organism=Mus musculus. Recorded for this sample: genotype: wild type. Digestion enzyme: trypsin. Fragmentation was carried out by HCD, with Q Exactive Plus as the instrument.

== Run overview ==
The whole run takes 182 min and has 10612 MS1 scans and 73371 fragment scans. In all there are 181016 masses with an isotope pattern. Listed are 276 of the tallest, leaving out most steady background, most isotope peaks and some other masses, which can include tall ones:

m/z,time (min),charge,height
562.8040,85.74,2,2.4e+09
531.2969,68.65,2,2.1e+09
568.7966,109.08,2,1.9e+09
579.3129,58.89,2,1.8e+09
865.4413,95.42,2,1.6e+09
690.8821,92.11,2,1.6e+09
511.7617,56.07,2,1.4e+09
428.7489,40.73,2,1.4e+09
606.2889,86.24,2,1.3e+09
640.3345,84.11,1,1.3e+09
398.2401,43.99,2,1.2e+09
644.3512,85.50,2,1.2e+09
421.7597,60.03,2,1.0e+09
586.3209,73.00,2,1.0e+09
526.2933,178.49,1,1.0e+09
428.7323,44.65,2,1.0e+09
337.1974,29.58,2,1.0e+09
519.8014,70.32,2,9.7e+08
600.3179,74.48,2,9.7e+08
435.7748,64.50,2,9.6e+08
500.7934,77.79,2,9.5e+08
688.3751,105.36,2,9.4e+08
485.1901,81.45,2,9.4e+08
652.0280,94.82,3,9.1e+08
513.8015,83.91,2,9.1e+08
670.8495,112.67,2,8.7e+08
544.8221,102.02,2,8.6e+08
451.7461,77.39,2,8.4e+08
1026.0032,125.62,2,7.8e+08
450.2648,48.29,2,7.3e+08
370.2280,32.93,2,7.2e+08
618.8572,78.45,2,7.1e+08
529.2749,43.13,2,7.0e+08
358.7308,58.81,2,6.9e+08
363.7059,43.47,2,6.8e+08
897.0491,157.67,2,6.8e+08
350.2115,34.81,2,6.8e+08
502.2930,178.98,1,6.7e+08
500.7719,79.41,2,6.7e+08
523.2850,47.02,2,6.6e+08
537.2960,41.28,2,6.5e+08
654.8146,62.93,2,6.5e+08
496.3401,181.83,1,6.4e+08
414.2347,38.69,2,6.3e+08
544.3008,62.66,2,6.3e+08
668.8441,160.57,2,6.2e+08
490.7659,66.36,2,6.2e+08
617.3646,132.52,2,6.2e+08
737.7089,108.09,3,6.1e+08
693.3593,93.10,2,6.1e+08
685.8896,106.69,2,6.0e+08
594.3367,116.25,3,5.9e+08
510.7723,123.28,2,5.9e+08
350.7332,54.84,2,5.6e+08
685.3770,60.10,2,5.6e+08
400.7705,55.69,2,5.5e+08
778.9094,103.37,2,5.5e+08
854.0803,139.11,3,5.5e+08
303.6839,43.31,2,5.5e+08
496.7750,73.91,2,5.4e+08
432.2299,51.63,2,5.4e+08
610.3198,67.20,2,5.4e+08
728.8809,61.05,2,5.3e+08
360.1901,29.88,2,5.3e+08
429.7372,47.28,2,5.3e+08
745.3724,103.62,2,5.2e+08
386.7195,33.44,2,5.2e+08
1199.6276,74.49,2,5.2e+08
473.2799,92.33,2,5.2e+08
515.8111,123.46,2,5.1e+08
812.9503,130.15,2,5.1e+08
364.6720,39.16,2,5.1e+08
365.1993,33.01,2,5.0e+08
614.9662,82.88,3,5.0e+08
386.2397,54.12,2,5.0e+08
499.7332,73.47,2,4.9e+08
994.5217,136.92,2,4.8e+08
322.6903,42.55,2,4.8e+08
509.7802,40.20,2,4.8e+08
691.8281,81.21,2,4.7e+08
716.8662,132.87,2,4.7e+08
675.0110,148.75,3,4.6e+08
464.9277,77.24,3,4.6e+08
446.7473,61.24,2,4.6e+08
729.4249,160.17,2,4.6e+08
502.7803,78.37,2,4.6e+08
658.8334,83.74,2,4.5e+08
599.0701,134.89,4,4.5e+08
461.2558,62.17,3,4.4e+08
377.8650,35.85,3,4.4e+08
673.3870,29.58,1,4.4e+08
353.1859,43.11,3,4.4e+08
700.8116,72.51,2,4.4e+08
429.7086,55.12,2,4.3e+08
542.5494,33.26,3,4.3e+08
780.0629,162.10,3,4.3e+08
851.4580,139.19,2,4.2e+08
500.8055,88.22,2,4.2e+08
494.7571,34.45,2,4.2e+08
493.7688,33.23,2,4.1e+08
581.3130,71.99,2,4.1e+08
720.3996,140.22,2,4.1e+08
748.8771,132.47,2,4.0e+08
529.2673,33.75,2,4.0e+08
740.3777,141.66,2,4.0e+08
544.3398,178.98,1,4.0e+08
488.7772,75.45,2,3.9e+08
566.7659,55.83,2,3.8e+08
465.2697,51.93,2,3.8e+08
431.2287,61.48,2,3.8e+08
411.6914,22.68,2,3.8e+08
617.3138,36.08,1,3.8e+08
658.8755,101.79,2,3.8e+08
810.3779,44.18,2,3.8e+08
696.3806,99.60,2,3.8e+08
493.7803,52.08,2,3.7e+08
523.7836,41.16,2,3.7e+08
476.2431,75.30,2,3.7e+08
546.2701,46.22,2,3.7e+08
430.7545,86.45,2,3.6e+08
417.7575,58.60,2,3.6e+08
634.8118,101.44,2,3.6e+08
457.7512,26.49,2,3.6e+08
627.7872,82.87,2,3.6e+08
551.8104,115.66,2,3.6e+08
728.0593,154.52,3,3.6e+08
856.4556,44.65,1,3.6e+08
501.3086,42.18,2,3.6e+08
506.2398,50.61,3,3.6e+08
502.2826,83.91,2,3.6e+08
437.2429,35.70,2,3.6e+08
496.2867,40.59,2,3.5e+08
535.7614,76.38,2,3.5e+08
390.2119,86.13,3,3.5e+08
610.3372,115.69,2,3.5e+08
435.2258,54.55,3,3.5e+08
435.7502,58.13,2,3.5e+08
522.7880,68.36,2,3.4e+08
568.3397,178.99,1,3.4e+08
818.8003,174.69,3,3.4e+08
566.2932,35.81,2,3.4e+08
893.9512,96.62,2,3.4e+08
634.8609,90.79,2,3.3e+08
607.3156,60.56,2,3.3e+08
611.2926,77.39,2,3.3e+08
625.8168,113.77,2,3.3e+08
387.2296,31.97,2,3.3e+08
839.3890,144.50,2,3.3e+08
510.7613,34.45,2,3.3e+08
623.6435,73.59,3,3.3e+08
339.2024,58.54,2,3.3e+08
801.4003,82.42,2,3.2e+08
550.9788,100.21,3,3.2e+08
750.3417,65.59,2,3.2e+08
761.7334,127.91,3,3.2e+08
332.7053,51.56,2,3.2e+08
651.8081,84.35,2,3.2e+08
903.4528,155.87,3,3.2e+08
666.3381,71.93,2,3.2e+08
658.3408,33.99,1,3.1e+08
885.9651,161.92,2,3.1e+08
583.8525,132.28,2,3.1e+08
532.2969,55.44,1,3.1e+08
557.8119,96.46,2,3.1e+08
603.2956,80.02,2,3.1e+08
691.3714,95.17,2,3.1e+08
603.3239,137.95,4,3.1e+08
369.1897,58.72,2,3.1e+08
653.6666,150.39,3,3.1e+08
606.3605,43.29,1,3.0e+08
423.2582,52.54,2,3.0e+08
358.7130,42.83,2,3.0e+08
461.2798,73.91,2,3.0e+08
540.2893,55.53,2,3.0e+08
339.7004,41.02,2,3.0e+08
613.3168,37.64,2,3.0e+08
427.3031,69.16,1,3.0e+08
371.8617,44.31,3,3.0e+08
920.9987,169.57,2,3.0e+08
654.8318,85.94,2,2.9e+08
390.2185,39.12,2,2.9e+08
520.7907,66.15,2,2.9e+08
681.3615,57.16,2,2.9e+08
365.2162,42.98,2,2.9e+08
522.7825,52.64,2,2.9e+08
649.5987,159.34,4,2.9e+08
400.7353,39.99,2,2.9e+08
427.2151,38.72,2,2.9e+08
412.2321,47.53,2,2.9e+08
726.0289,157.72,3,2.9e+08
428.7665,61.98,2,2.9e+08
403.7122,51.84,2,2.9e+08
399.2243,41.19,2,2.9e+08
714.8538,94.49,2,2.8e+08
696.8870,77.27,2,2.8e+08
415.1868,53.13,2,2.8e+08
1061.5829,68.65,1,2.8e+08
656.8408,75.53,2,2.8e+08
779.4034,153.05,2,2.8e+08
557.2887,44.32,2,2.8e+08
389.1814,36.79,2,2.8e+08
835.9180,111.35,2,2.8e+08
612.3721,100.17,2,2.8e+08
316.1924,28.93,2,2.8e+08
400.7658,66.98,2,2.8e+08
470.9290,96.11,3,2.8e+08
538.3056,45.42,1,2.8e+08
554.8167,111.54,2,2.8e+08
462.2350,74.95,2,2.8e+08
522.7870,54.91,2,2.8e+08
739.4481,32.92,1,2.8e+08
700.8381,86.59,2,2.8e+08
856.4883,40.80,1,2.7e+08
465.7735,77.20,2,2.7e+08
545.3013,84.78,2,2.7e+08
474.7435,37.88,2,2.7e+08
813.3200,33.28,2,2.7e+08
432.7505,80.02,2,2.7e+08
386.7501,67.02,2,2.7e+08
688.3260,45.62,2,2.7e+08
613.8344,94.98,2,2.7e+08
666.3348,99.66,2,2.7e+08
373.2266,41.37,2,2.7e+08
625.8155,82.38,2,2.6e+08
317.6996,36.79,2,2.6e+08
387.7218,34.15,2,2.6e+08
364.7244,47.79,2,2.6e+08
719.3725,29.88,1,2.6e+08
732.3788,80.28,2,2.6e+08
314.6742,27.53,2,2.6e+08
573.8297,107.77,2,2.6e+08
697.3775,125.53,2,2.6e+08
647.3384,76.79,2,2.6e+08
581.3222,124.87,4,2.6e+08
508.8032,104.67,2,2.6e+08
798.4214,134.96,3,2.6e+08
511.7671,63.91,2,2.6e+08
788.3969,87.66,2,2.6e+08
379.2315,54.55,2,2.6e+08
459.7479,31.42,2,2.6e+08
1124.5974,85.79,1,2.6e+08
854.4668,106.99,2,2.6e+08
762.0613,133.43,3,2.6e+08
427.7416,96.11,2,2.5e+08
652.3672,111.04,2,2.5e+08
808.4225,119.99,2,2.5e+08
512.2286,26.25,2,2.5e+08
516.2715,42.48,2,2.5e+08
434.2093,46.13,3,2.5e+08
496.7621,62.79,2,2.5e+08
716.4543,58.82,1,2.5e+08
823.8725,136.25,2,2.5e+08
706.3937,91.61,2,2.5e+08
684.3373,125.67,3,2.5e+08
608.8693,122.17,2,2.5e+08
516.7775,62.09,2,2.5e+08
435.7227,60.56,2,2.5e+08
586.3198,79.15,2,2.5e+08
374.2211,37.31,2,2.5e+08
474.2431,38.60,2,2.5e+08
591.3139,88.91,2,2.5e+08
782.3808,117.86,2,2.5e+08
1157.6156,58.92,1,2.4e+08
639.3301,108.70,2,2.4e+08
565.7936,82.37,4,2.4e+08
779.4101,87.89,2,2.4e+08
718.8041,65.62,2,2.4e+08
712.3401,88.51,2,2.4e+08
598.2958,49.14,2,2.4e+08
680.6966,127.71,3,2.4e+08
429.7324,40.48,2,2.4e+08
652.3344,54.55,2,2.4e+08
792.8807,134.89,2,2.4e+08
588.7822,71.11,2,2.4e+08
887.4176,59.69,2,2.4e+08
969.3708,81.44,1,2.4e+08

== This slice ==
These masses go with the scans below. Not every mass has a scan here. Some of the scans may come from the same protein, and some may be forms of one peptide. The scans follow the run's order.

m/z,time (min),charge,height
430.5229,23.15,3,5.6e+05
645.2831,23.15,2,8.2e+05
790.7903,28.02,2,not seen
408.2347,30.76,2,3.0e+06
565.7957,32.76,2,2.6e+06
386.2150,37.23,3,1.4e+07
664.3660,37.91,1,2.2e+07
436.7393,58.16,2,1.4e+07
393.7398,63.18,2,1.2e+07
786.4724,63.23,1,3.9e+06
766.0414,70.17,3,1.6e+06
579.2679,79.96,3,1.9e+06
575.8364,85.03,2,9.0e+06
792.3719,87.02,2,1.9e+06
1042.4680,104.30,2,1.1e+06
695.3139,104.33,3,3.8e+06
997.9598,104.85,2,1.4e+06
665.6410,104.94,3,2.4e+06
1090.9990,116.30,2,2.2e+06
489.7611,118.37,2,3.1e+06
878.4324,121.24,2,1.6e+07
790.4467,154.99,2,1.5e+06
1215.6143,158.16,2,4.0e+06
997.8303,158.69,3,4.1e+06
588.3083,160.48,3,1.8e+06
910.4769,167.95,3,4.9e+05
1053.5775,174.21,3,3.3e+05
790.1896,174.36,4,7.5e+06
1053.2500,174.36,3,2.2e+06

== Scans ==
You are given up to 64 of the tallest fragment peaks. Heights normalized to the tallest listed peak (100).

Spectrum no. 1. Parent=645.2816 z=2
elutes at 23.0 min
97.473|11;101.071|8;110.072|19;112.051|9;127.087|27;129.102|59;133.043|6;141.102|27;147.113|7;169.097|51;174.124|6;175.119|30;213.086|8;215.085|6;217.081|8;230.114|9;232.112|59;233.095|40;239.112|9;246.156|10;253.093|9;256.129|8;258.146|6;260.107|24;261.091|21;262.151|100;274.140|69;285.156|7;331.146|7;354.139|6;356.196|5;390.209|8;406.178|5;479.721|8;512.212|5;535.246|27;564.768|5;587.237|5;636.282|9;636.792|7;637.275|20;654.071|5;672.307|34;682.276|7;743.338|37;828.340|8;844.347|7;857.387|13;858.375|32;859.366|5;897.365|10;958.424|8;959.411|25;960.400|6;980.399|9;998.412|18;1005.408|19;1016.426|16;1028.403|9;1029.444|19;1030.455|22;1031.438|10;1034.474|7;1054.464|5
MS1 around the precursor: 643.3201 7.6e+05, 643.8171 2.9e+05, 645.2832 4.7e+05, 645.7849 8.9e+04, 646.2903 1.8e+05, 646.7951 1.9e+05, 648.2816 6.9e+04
Fragment ions:
  262.15 y2
  232.11 a2
  743.34 y7
  672.31 y6
  858.38 y8
  175.12 y1
  535.25 y5
  959.41 y9
  260.11 b2
  1030.46 y10
  110.07 Imm-H
  636.28 precursor-H2O 2+
  1028.40 b10
  217.08 internal-TN[+0.9840]
  331.15 b3
  133.04 a1
Peptide: C[+57.0215]VATN[+0.9840]AHGTDSR
Conf.: near certain, 98%
Other candidates: -

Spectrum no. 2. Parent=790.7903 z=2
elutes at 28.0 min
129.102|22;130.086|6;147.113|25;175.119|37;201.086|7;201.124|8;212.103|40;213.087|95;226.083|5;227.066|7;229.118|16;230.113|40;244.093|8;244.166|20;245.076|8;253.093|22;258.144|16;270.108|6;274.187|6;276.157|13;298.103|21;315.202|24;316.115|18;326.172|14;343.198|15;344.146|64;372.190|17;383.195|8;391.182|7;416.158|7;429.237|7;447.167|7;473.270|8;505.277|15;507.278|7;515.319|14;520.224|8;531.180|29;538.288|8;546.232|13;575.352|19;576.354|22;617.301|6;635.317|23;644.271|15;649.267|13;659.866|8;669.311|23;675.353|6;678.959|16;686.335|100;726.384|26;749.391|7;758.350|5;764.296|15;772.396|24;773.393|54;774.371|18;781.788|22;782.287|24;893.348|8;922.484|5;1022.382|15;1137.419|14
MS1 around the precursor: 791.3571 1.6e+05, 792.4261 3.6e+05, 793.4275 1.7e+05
Fragment ions:
  147.11 y1
  782.29 precursor-NH3 2+
  781.79 precursor-H2O 2+
  129.10 y1-H2O
  298.10 b3-NH3
  258.14 y2-H2O
  1022.38 y8
  764.30 y6
  1137.42 y9
  276.16 y2
  649.27 y5
  244.09 b2
  893.35 y7
  520.22 y4
  227.07 b2-NH3
  447.17 y7 2+
  391.18 y3
  130.09 y1-NH3
  226.08 b2-H2O
Peptide: QDAEDEEDEEDEK
Conf.: near certain, 99%
Other candidates: -

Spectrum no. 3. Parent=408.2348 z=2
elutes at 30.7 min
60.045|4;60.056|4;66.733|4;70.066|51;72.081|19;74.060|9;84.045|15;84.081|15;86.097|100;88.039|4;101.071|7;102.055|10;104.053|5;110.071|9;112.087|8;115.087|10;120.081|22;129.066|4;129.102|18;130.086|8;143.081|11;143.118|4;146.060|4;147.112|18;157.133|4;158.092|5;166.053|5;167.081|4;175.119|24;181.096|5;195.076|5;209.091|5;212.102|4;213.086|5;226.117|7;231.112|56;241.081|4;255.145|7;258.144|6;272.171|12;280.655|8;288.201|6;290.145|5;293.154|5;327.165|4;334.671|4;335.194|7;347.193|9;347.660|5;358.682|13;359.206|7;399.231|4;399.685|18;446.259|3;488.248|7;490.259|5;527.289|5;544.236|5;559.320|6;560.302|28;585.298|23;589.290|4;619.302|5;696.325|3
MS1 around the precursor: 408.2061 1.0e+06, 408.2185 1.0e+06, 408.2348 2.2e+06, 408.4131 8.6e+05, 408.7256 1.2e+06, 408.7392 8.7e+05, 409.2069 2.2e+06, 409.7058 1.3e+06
Fragment ions:
  86.10 Imm-L/I
  70.07 Imm-P
  560.30 y5
  129.10 y1-H2O
  147.11 y1
  84.05 Imm-Q-NH3
  84.08 Imm-K-NH3
  143.08 b2
  115.09 a2
  74.06 Imm-T
  130.09 y1-NH3
  280.66 y5 2+
  101.07 Imm-Q
  335.19 y3
  60.05 Imm-S
  327.17 internal-PQT
  399.23 precursor-H2O 2+
Peptide: AALPQTSK
Conf.: very likely, 90%
Other candidates: -

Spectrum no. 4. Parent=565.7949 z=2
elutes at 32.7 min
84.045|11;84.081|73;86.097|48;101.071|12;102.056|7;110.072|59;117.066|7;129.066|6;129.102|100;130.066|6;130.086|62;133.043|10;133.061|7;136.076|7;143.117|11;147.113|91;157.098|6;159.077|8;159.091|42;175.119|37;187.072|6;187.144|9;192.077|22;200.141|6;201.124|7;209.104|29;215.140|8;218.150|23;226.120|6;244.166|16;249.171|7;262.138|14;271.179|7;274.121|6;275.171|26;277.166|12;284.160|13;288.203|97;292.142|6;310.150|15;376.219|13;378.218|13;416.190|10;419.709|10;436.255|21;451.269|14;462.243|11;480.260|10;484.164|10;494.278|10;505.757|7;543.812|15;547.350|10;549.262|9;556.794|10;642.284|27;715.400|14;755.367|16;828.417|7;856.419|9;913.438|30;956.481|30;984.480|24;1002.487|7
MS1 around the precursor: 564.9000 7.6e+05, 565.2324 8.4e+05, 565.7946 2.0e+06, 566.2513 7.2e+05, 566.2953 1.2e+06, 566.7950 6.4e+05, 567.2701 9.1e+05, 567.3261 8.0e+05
Fragment ions:
  129.10 y1-H2O
  147.11 y1
  84.08 Imm-K-NH3
  130.09 y1-NH3
  86.10 Imm-L/I
  956.48 a9
  642.28 b6
  275.17 y2
  984.48 b9
  755.37 b7
  376.22 y3
  101.07 a1
  84.05 Imm-Q-NH3
  556.79 precursor-H2O 2+
  856.42 b8
  828.42 a8
Peptide: QSNPSQLTQK
Conf.: very likely, 90%
Other candidates: -

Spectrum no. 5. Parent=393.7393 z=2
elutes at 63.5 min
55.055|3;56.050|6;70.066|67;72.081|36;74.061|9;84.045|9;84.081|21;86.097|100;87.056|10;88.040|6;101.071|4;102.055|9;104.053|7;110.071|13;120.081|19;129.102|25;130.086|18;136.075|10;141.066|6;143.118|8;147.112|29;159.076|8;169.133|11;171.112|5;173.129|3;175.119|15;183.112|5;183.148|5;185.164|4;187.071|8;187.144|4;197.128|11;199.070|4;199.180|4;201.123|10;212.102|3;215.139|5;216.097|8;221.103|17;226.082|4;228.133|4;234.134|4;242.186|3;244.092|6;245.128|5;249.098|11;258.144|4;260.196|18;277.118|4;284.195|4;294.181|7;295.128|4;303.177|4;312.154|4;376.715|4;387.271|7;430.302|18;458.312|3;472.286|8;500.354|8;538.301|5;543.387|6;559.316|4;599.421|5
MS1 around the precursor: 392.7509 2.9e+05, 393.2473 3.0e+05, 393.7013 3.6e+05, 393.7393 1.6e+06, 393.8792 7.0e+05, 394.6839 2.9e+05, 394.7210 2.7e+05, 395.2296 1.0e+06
Fragment ions:
  86.10 Imm-L/I
  147.11 y1
  129.10 y1-H2O
  84.08 Imm-K-NH3
  130.09 y1-NH3
  260.20 y2
  430.30 y4
  87.06 a1
  84.05 Imm-E-H2O
  102.06 Imm-E
  216.10 a2
  543.39 y5
  244.09 b2
  284.20 internal-IGI
  226.08 b2-H2O
  242.19 y2-H2O
Peptide: NEIGILK
Conf.: very likely, 95%
Other candidates: -

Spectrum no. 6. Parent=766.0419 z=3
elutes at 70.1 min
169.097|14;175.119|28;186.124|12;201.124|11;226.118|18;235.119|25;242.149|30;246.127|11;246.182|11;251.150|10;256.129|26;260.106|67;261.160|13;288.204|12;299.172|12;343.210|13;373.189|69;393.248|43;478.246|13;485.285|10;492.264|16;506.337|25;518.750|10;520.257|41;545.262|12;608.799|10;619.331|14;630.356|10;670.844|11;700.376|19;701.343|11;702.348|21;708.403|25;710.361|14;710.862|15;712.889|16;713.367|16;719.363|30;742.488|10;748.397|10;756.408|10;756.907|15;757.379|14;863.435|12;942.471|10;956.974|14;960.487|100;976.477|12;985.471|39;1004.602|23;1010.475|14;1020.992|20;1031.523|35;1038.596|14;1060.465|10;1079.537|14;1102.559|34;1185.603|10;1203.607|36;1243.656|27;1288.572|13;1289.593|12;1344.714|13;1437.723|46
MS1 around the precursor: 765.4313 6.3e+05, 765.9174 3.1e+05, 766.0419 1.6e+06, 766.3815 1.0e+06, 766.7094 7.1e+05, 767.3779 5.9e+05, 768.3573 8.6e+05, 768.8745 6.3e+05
Fragment ions:
  960.49 y9
  1437.72 y14
  985.47 y20 2+
  1203.61 y12
  1031.52 y10
  1102.56 y11
  719.36 y14 2+
  175.12 y1
  256.13 b3
  235.12 internal-PH
  1020.99 y21 2+
  700.38 y7
  226.12 internal-GPA
  710.86 y14-NH3 2+
  710.36 y14-H2O 2+
  956.97 y19 2+
  169.10 internal-PA
  343.21 y3
  976.48 y20-H2O 2+
  863.44 y8
  670.84 y13 2+
  1185.60 y12-H2O
  942.47 y9-H2O
  485.29 y5
Peptide: TGPAGGFQ[+0.9840]AAPHTAAPYSQAAPAR
Conf.: very likely, 90%
Other candidates: -

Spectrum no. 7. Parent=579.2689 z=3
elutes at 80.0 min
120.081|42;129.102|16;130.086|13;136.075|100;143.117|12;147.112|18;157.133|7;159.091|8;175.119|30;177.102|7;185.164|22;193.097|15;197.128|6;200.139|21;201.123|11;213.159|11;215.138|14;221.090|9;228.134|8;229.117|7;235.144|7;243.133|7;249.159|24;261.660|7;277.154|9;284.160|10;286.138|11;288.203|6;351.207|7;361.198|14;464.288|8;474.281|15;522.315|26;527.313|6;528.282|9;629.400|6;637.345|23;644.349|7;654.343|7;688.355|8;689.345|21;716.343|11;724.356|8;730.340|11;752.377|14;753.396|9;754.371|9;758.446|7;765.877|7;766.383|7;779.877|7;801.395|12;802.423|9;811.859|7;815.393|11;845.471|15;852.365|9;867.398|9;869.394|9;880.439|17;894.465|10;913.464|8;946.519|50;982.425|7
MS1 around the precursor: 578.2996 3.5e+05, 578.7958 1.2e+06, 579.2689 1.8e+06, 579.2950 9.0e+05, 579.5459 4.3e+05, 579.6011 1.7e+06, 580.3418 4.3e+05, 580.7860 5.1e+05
Fragment ions:
  136.08 Imm-Y
  175.12 y1
  637.35 y4
  474.28 y3
  361.20 y2
  752.38 y5
  215.14 a2
  852.37 b7-NH3
  754.37 b6
  869.39 b7
  867.40 y6
  528.28 b4
  159.09 Imm-W
  982.43 y7
  811.86 y12 2+
  243.13 b2
Peptide: IEREPEDN[+0.9840]DYLWR
Conf.: near certain, 99%
Other candidates: -

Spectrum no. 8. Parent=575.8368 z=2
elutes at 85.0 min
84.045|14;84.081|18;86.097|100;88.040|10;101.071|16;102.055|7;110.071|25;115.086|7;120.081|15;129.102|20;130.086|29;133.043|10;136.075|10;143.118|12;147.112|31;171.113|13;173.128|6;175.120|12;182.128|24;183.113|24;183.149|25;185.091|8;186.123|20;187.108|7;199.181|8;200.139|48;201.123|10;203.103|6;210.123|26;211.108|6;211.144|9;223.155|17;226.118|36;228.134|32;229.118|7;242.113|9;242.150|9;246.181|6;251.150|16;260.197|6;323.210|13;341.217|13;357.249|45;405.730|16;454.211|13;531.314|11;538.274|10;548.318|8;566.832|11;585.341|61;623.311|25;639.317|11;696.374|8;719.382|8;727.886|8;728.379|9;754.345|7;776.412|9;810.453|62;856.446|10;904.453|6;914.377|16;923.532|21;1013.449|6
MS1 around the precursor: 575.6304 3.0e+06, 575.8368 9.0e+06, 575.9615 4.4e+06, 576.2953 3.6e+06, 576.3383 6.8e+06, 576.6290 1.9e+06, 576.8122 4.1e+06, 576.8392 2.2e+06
Fragment ions:
  86.10 Imm-L/I
  810.45 y7
  585.34 y5
  200.14 a2
  357.25 y3
  226.12 internal-PQ
  228.13 b2
  147.11 y1
  130.09 y1-NH3
  210.12 b2-H2O
  183.15 internal-LP-CO
  923.53 y8
  129.10 y1-H2O
  84.08 Imm-K-NH3
  101.07 a1
  405.73 y7 2+
  84.05 Imm-Q-NH3
  341.22 b3
  454.21 internal-PQPM
  323.21 b3-H2O
  566.83 precursor-H2O 2+
  211.14 internal-LP
  776.41 b7-H2O
  696.37 y6-NH3
  548.32 b5-H2O
  211.11 b2-NH3
  260.20 y2
Peptide: QVLPQPMPIK
Conf.: near certain, 99%
Other candidates: -
Likely also present: TTGLVGLAVC[+57.0215]DTPHER/3 at m/z 575.96, with y1 175.12, b2 203.10, y4 538.27, y5 639.32, y6 754.35, y7 914.38, y8 1013.45

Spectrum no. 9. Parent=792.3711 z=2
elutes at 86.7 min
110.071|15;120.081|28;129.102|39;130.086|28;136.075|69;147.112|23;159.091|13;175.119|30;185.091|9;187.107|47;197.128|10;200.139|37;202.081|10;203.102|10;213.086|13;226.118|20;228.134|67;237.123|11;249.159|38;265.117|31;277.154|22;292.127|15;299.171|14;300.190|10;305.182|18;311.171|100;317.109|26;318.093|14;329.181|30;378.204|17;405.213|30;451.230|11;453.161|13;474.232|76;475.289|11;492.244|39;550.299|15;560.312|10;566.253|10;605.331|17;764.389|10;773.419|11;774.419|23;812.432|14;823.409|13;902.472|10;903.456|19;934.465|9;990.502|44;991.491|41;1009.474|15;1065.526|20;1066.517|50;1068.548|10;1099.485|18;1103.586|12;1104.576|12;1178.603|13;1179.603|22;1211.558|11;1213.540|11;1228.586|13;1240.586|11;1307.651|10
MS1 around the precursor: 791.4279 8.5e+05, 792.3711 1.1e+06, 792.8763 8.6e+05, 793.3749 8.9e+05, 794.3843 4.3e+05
Fragment ions:
  136.08 Imm-Y
  991.49 y10
  129.10 y1-H2O
  200.14 y2-H2O
  130.09 y1-NH3
  317.11 b3
  147.11 y1
  305.18 y3
  1104.58 y11
  475.29 y5
  202.08 b2
  934.47 y9
Peptide: SNDYIGGC[+57.0215]Q[+0.9840]LGISAK
Conf.: likely, 75%
Other candidates: -

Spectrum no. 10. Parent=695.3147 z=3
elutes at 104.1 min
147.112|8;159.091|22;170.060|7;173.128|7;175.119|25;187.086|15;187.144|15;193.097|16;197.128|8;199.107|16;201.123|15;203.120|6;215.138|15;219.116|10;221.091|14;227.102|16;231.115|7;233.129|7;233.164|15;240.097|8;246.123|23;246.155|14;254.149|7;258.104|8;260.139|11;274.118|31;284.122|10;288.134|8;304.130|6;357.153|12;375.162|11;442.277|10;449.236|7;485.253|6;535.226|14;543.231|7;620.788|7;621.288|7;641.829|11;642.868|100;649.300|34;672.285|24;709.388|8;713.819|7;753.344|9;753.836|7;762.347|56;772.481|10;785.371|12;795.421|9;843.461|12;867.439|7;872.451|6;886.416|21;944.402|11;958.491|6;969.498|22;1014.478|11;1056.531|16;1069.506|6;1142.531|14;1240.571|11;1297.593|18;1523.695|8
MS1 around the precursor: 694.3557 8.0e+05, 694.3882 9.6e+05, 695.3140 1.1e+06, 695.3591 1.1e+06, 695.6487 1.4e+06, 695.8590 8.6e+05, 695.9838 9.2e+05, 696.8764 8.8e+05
Fragment ions:
  762.35 y13 2+
  649.30 y11 2+
  274.12 b2
  175.12 y1
  672.29 y5
  246.12 a2
  159.09 Imm-W
  886.42 y7
  1297.59 y11
  227.10 internal-PE
  199.11 internal-PE-CO
  187.14 internal-TL-CO
  215.14 internal-TL
  535.23 y4
  246.16 y2
  785.37 y6
  357.15 b3-H2O
  1014.48 y8
  260.14 internal-WT-CO
  1240.57 y10
  375.16 b3
  284.12 internal-PEG
  753.34 y13-H2O 2+
  288.13 internal-WT
  197.13 internal-TL-H2O
  1523.70 y13
  543.23 b4-H2O
  753.84 y13-NH3 2+
  621.29 y10 2+ 13C
  713.82 y12 2+
  620.79 y10 2+
Peptide: SWTWPEGPEQTLHC[+57.0215]EAR
Conf.: near certain, 99%
Other candidates: -

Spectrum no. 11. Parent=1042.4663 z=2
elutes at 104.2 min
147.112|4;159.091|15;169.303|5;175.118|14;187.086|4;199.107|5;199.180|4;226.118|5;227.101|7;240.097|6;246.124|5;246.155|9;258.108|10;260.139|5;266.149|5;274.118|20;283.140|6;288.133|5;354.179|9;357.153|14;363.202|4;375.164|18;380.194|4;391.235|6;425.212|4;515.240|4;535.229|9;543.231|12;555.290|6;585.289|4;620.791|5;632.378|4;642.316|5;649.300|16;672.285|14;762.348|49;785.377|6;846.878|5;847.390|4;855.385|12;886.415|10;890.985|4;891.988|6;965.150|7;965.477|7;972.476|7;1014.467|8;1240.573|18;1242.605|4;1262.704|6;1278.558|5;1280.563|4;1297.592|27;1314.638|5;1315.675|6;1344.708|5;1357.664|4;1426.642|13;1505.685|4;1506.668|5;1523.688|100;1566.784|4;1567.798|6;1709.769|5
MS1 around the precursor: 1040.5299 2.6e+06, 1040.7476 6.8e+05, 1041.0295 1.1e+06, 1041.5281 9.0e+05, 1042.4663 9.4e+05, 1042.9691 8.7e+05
Same neutral mass as scan 10, at another charge and at about the same time. Shared peaks include that scan's y7, y8, y10, y10 2+, y11, y11 2+, y13 and y13 2+.
Fragment ions:
  1523.69 y13
  762.35 y13 2+
  1297.59 y11
  274.12 b2
  375.16 b3
  1240.57 y10
  649.30 y11 2+
  159.09 Imm-W
  357.15 b3-H2O
  672.29 y5
  175.12 y1
  1426.64 y12
  543.23 b4-H2O
  258.11 internal-EQ
  886.42 y7
  535.23 y4
  246.16 y2
  1014.47 y8
  227.10 internal-PE
  785.38 y6
  240.10 internal-EQ-H2O
  1506.67 y13-NH3
  246.12 a2
  846.88 y14-NH3 2+
  260.14 internal-WT-CO
  288.13 internal-WT
  199.11 internal-PE-CO
  620.79 y10 2+
  1280.56 y11-NH3
  1505.69 y13-H2O
Peptide: SWTWPEGPEQTLHC[+57.0215]EAR
Conf.: near certain, 99%
Other candidates: -

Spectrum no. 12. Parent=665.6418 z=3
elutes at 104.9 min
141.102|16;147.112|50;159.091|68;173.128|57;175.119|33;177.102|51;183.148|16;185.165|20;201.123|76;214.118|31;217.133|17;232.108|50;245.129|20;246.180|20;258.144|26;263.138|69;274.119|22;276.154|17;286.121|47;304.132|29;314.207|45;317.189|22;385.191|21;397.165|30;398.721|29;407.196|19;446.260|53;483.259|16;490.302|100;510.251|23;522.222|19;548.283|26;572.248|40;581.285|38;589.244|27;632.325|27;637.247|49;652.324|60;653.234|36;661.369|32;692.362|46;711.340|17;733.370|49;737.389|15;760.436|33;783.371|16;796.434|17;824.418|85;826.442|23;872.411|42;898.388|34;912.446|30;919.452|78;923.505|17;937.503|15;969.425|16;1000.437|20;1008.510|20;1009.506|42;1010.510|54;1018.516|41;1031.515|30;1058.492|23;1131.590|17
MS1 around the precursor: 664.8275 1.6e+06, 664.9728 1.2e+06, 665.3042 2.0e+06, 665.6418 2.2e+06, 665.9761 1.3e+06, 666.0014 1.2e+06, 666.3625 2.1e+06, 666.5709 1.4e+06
Fragment ions:
  490.30 y4
  652.32 b6
  232.11 a2
  147.11 y1
  692.36 y6
  581.29 b5
  898.39 b8
  397.17 b3
  912.45 y8
  510.25 b4
  246.18 y2
  783.37 b7
  969.43 b9
Peptide: C[+57.0215]VHLAAMDANGYSDPFVK
Conf.: near certain, 99%
Other candidates: -

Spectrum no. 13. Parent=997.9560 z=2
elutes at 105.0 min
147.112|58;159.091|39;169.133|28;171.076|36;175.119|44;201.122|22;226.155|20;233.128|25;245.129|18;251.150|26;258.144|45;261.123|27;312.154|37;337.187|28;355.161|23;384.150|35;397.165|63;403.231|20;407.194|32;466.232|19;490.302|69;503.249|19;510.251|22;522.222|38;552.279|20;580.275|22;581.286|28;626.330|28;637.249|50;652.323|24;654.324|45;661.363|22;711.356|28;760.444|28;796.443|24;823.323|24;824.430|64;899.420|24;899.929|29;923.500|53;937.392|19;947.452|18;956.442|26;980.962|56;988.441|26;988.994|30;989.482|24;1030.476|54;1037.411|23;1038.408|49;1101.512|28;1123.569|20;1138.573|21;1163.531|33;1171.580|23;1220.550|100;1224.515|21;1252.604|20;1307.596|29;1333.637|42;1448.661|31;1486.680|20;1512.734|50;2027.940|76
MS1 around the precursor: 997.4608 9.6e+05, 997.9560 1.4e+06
The same neutral mass as scan 12, at another charge and at about the same time. The peaks in common include scan 12's b3, b4, b5, b6, y1 and y4.
Fragment ions:
  490.30 y4
  397.17 b3
  147.11 y1
  581.29 b5
  652.32 b6
  510.25 b4
Peptide: C[+57.0215]VHLAAMDANGYSDPFVK
Conf.: very likely, 90%
Other candidates: -

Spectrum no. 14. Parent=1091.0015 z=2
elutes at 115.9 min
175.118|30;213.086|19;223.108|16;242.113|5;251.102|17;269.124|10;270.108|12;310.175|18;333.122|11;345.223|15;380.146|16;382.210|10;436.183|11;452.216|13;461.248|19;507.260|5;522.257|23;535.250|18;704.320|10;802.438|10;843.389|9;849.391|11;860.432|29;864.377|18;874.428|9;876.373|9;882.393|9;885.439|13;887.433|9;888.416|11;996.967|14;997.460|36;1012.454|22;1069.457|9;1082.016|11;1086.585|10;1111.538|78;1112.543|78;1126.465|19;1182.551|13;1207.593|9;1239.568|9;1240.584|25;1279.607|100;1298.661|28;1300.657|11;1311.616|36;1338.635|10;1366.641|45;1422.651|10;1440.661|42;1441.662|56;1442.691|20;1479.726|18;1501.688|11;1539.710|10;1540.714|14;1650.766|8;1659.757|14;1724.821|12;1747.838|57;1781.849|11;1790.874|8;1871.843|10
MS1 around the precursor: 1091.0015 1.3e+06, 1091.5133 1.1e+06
Fragment ions:
  1279.61 y11
  1747.84 y16
  1366.64 y12
  175.12 y1
  1012.45 y8
  461.25 y4
  1479.73 y13
  1182.55 y10
  849.39 y7
  1082.02 precursor-H2O 2+
  333.12 b3
  269.12 internal-PGN
  382.21 internal-PGNL
  874.43 y16 2+
  1650.77 y15
  242.11 internal-SPG
Peptide: NSMTPGNLSPGIYLC[+57.0215]N[+0.9840]ATNR
Conf.: very likely, 95%
Other candidates: -

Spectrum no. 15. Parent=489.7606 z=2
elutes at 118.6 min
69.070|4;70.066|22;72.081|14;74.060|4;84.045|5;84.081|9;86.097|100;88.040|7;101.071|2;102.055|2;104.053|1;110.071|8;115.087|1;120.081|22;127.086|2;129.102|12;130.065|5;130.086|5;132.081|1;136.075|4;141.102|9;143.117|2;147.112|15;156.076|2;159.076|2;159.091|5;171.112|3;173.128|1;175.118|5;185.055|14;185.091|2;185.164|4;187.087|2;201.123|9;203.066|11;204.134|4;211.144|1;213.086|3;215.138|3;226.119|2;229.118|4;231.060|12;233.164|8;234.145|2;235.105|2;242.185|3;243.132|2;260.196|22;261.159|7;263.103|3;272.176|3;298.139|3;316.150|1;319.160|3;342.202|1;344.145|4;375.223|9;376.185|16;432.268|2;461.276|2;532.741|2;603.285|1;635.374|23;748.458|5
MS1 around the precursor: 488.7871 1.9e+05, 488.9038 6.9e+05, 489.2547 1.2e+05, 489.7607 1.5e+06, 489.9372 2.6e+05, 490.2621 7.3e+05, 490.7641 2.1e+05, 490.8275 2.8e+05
Fragment ions:
  86.10 Imm-L/I
  635.37 y5
  120.08 Imm-F
  260.20 y2
  376.19 internal-DIF
  147.11 y1
  129.10 y1-H2O
  231.06 b2
  203.07 a2
  84.08 Imm-K-NH3
  375.22 y3
  201.12 internal-DI-CO
  233.16 internal-IF-CO
  261.16 internal-IF
  88.04 a1
  748.46 y6
  130.09 y1-NH3
  229.12 internal-DI
  344.15 b3
  242.19 y2-H2O
  342.20 internal-LDL
  316.15 a3
Peptide: DDIFLDLK
Conf.: very likely, 95%
Other candidates: -

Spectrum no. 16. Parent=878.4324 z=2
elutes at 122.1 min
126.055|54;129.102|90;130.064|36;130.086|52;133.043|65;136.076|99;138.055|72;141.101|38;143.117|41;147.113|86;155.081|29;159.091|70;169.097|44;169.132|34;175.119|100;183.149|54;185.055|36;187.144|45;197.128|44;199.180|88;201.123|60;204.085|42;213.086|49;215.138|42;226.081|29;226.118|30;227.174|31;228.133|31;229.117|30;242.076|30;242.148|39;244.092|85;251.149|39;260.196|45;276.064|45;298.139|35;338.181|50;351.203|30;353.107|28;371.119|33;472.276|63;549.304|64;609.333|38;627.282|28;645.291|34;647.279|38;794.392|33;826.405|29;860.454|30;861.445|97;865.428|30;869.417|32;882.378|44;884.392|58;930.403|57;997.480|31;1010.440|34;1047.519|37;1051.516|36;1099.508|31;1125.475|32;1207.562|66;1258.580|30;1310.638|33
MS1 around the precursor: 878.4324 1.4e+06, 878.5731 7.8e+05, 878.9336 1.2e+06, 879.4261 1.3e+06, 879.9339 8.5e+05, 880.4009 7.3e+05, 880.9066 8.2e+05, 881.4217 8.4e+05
Fragment ions:
  861.45 b7
  129.10 y1-H2O
  147.11 y1
  159.09 Imm-W
  1207.56 b9
  133.04 Imm-C(cam)
  549.30 y5
  130.09 y1-NH3
  1047.52 b8
  1010.44 y8
  869.42 precursor-H2O 2+
  351.20 y3
Peptide: RTIQ[+0.9840]FVDWC[+57.0215]PTGFK
Conf.: likely, 70%
Other candidates: -

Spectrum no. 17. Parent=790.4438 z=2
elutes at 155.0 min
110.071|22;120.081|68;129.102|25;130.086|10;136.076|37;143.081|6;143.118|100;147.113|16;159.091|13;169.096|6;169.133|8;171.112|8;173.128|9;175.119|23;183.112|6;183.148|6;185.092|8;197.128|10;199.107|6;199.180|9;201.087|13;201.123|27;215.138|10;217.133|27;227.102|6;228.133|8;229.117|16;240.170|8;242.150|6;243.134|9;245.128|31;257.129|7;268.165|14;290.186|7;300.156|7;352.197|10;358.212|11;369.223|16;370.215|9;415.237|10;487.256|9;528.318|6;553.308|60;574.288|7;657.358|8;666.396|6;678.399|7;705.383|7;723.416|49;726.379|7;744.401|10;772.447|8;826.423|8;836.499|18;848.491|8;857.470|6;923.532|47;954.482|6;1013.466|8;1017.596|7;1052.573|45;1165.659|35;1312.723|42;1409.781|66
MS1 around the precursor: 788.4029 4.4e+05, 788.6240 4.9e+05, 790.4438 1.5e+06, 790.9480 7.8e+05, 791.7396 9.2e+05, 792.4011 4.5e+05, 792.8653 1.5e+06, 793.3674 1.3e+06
Fragment ions:
  143.12 a1
  120.08 Imm-F
  1409.78 y13
  553.31 y5
  723.42 y7
  923.53 y9
  1052.57 y10
  1312.72 y12
  1165.66 y11
  245.13 internal-PF
  217.13 internal-PF-CO
  201.12 internal-SL
  175.12 y1
  836.50 y8
  369.22 y3
  268.17 b2
  358.21 internal-PFL
  215.14 internal-LE-CO
  415.24 b3
  352.20 y3-NH3
  744.40 b6
  487.26 internal-PFLE
  243.13 internal-LE
  173.13 internal-SL-CO
  171.11 b1
  657.36 b5
  185.09 internal-PS
  240.17 a2
  726.38 b6-H2O
  705.38 y13 2+
  574.29 internal-PFLES
  183.11 internal-SL-H2O
  528.32 b4
  857.47 b7
  666.40 y6
Peptide: [+57.0215]-IPFLESLGLPSPPR
Conf.: likely, 80%
Other candidates: -

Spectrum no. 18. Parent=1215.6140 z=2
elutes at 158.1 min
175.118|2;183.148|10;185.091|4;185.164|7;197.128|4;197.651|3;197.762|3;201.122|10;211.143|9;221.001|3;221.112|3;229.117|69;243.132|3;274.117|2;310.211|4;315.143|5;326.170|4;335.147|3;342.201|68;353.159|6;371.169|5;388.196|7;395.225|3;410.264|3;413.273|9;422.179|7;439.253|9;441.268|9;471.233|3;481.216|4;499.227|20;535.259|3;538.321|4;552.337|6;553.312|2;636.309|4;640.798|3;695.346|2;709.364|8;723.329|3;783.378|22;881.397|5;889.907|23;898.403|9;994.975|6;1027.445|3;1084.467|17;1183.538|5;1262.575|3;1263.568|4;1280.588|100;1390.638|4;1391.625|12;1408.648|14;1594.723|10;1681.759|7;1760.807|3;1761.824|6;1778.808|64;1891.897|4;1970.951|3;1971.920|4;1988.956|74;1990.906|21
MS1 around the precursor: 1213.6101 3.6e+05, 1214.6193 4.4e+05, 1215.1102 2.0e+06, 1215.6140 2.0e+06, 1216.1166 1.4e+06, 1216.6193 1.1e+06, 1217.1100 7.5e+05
Fragment ions:
  1280.59 y11
  1988.96 y17
  229.12 b2
  342.20 b3
  1778.81 y15
  889.91 y15 2+
  783.38 y6
  499.23 internal-PSWQ
  1084.47 y9
  1408.65 y12
  1391.63 y12-NH3
  201.12 a2
  183.15 internal-PL-CO
  1594.72 y13
  439.25 internal-ELVP
  898.40 y7
  211.14 internal-PL
  413.27 a4
  441.27 b4
  709.36 internal-PLPSWQ
  422.18 y3
  1681.76 y14
  353.16 internal-PSW-H2O
  994.98 y17 2+
  1761.82 y15-H2O 13C
  881.40 y15-NH3 2+
  315.14 internal-WQ
  371.17 internal-PSW
  1183.54 y10
  1390.64 y12-H2O
  538.32 b5
  310.21 internal-LVP
  1971.92 y17-NH3
  636.31 y5
  197.13 internal-VP
  1891.90 y16
  185.09 internal-PS
  1263.57 y11-NH3
  640.80 y11 2+
  1262.58 y11-H2O
  395.23 internal-PLPS
  243.13 internal-EL
  1027.45 y8
  1760.81 y15-H2O
  335.15 y2
  535.26 y4
  175.12 y1
  695.35 internal-PSWQPV
  274.12 internal-SW
Peptide: VELVPLPSWQPVGEN[+0.9840]FTLSC[+57.0215]R at M+1
Conf.: very likely, 90%
Other candidates: -

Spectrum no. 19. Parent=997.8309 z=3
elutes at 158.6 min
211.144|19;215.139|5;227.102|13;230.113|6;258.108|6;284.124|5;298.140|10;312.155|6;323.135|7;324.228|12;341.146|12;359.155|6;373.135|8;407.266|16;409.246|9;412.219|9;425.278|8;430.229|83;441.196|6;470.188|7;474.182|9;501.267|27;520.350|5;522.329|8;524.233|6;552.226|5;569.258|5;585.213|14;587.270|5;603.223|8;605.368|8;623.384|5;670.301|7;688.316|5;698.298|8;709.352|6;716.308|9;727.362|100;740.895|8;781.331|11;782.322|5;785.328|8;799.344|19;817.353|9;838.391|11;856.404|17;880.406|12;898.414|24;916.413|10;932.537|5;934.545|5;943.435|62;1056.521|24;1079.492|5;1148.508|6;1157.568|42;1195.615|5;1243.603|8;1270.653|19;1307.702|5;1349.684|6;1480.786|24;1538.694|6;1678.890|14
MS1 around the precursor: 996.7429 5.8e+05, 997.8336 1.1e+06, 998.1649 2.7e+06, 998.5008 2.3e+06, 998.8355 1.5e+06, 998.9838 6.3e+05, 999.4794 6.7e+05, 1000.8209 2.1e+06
Fragment ions:
  727.36 y7
  430.23 y4
  943.44 y9
  1157.57 y11
  501.27 y5
  898.41 b8-H2O
  1056.52 y10
  1480.79 y14
  1270.65 y12
  799.34 b7-H2O
  211.14 internal-PL
  856.40 y8
  1678.89 y16
  585.21 b5-H2O
  227.10 internal-EP
  341.15 b3-H2O
  324.23 internal-PLL
  838.39 y8-H2O
  298.14 internal-PEA
  409.25 internal-PTPL
  817.35 b7
  412.22 y4-H2O
  474.18 internal-TQEN[+0.9840]
  716.31 b6
  522.33 internal-PTPLL
  698.30 b6-H2O
  373.14 internal-QEN[+0.9840]
  740.90 y14 2+
  603.22 b5
  425.28 internal-TPLL
  470.19 b4-H2O
  359.16 b3
  1148.51 b10-H2O
  258.11 internal-QE
  230.11 internal-TQ
  524.23 internal-PEAPE
  709.35 y7-H2O
  1079.49 b9
  215.14 internal-LT
  284.12 internal-PEG
  688.32 a6
Peptide: ETQEN[+0.9840]LTVYSFPTPLLTLSEPEAPEGK
Conf.: near certain, 99%
Other candidates: -

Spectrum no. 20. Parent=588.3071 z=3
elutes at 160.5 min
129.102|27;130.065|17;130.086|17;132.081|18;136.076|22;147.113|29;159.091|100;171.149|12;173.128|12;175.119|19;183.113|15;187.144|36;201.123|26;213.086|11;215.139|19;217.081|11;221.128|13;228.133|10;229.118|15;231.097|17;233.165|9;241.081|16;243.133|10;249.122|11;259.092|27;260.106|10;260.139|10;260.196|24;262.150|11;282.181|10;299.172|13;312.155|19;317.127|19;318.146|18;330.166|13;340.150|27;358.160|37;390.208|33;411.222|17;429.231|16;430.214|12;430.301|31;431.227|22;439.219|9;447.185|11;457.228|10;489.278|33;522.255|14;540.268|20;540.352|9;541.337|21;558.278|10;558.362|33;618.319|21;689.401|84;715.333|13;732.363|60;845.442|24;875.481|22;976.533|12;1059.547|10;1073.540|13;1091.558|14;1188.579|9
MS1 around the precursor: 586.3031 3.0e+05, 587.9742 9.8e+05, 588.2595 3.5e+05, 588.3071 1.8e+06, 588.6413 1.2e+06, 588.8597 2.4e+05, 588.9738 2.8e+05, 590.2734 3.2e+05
Fragment ions:
  732.36 y6
  390.21 y3
  489.28 y4
  845.44 y7
  618.32 y5
  175.12 y1
  715.33 y6-NH3
  262.15 y2
  1059.55 y9
  1188.58 y10
Peptide: GGVTFLEDVLNEVQSR
Conf.: very likely, 90%
Other candidates: -
Likely also present: EEVVTIDTWMQGLLK/3 at m/z 587.97, with y1 147.11, b2 259.09, y2 260.20, b3 358.16, y4 430.30, b4 457.23, b5 558.28, y5 558.36, y6 689.40, y7 875.48, y8 976.53, y9 1091.56

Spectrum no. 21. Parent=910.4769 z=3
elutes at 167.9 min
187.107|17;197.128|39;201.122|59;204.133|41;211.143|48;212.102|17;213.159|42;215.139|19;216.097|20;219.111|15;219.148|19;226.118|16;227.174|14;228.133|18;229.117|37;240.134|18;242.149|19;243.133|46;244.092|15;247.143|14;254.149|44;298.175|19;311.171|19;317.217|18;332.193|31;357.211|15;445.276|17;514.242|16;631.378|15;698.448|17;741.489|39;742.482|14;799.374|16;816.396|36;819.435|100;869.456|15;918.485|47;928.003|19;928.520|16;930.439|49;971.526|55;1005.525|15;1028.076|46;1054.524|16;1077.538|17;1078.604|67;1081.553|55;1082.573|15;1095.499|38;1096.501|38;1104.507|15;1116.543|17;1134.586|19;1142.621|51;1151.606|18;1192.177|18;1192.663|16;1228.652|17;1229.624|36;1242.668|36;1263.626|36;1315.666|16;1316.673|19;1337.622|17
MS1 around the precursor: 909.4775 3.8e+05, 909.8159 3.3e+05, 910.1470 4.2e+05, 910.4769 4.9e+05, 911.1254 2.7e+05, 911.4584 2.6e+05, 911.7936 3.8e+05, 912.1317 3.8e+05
Fragment ions:
  819.44 y8
  1081.55 y10
  930.44 b9
  918.49 y18-H2O 2+
  213.16 b2
  204.13 y2
  816.40 b7
  332.19 y3
  298.18 internal-P[+15.9949]IA
  187.11 y2-NH3
  1228.65 y11
  445.28 y4
  799.37 b7-NH3
  631.38 y6
  1005.53 y20 2+
Peptide: VLC[+57.0215]DQTVGGP[+15.9949]IALSAFYVGMSVLQGK at M+3
Conf.: likely, 75%
Other candidates: VLC[+57.0215]DQTVGGPIALSAFYVGM[+15.9949]SVLQGK at M+3 (long shot, 10%)
The peaks do not settle the modification site.

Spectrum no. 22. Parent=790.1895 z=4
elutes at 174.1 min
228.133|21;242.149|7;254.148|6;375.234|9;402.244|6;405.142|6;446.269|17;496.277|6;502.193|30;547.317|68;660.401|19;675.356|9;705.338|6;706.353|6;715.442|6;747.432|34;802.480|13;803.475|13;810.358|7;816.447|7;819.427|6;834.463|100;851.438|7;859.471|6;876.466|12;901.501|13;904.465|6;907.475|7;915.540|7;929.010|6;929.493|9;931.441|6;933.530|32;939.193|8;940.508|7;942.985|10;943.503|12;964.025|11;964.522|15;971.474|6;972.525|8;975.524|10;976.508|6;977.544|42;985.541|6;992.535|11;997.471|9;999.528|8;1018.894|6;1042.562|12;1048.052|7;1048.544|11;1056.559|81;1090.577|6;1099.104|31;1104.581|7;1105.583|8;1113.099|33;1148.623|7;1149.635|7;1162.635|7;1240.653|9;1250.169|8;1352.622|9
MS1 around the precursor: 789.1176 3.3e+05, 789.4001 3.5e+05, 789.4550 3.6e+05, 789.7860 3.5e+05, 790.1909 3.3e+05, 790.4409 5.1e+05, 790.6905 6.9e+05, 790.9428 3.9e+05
Fragment ions:
  834.46 y8
  1056.56 b18 2+
  547.32 y5
  977.54 y26 3+
  747.43 y7
  1113.10 b19 2+
  933.53 y9
  228.13 b2
  660.40 y6
  446.27 y4
  964.52 b16 2+ 13C
  901.50 y24 3+
  964.03 b16 2+
  992.54 b17 2+
  1240.65 b22-H2O 2+
  375.23 y3
  939.19 y25 3+
  1104.58 b19-NH3 2+
  242.15 internal-QI
  1162.64 b20 2+
  1048.05 b18-NH3 2+
  816.45 y8-H2O
  907.48 b15 2+
Peptide: NLDIERPTYTNLNRLIGQIVSSITASLR
Conf.: near certain, 99%
Other candidates: -

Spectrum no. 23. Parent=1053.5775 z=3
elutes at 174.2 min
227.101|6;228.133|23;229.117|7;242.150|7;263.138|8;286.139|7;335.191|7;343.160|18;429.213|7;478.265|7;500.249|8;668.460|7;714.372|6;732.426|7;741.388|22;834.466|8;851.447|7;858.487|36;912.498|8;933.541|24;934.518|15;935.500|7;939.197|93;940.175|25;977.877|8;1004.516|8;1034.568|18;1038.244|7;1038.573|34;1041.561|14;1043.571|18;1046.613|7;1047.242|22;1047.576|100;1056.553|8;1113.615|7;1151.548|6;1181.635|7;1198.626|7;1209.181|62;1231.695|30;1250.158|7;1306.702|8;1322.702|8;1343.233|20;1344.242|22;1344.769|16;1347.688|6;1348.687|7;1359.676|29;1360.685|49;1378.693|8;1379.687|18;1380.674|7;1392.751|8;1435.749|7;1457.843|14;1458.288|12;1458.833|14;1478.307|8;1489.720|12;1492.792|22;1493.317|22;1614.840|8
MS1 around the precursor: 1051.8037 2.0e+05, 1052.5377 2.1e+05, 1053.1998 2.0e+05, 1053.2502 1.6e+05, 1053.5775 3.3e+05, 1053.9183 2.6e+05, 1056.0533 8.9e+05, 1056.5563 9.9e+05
Fragment ions:
  1047.58 precursor-NH3 3+
  939.20 y25 3+
  1209.18 y22 2+
  1231.70 y12
  933.54 y9
  228.13 b2
  1047.24 precursor-H2O 3+
  741.39 b6
  1343.23 y24-NH3 2+
  343.16 b3
  1344.77 y13
  1457.84 y14
  834.47 y8
  1056.55 b18 2+
  1435.75 b26 2+
  1046.61 y10
Peptide: NLDIERPTYTNLNRLIGQIVSSITASLR at M+1
Conf.: long shot, 35%
Other candidates: NLDIERPTYTN[+0.9840]LNRLIGQIVSSITASLR (long shot, 20%); NLDIERPTYTNLN[+0.9840]RLIGQIVSSITASLR (long shot, 15%)

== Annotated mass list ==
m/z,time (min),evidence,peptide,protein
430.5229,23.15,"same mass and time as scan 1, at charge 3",C[+57.0215]VATN[+0.9840]AHGTDSR,Icam5
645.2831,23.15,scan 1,C[+57.0215]VATN[+0.9840]AHGTDSR,Icam5
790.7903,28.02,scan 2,QDAEDEEDEEDEK,Nudc
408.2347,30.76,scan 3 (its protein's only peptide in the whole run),AALPQTSK,Prr36 (rests on one peptide)
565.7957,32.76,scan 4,QSNPSQLTQK,Uncharacterized protein KIAA0825 homolog (Q3UPC7)
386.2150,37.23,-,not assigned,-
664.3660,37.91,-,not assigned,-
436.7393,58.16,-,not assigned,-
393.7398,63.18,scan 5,NEIGILK,Camkv
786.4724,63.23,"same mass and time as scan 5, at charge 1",NEIGILK,Camkv
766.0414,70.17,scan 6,TGPAGGFQ[+0.9840]AAPHTAAPYSQAAPAR,Rph3a
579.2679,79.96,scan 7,IEREPEDN[+0.9840]DYLWR,Slc4a4
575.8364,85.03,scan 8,QVLPQPMPIK,Rph3a
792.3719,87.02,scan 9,SNDYIGGC[+57.0215]Q[+0.9840]LGISAK (uncertain),"Rph3a, if the peptide is right"
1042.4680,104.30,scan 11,SWTWPEGPEQTLHC[+57.0215]EAR,Icam5
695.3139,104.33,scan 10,SWTWPEGPEQTLHC[+57.0215]EAR,Icam5
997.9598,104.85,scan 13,C[+57.0215]VHLAAMDANGYSDPFVK,Rph3a
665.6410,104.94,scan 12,C[+57.0215]VHLAAMDANGYSDPFVK,Rph3a
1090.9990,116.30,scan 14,NSMTPGNLSPGIYLC[+57.0215]N[+0.9840]ATNR,Icam5
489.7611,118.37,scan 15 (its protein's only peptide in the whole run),DDIFLDLK,Mpv17l (rests on one peptide)
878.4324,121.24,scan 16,RTIQ[+0.9840]FVDWC[+57.0215]PTGFK (uncertain),"Tuba1a (or a close relative), if the peptide is right"
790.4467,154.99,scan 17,[+57.0215]-IPFLESLGLPSPPR (uncertain),"Slc4a4, if the peptide is right"
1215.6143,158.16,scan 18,VELVPLPSWQPVGEN[+0.9840]FTLSC[+57.0215]R at M+1,Icam5
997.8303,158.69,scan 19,ETQEN[+0.9840]LTVYSFPTPLLTLSEPEAPEGK,Icam5
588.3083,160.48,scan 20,GGVTFLEDVLNEVQSR,Rars2
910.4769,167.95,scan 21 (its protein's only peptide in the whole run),VLC[+57.0215]DQTVGGP[+15.9949]IALSAFYVGMSVLQGK at M+3 (site uncertain),Mpv17l (rests on one peptide)
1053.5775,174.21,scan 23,NLDIERPTYTNLNRLIGQIVSSITASLR at M+1 (only a guess),"Tuba1a (or a close relative), if the peptide is right"
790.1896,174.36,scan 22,NLDIERPTYTNLNRLIGQIVSSITASLR,Tuba1a (or a close relative)
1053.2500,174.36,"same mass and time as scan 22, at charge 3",NLDIERPTYTNLNRLIGQIVSSITASLR,Tuba1a (or a close relative)

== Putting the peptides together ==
- Scans 1, 10, 11, 14, 18 and 19: 5 peptides of Intercellular adhesion molecule 5 (Icam5, Q60625). These scans cover residues 123-143, 312-338, 418-434, 630-649 and 724-735 of its 917 residues.
- Scans 6, 8, 12 and 13: 3 peptides of Rabphilin-3A (Rph3a, P47708). These scans cover residues 161-170, 334-357 and 561-578 of its 681 residues. Scan 9 may belong here too.
- Scans 15 and 21: 2 peptides of Mpv17-like protein (Mpv17l, Q99MS3). These scans cover residues 86-119 of its 194 residues.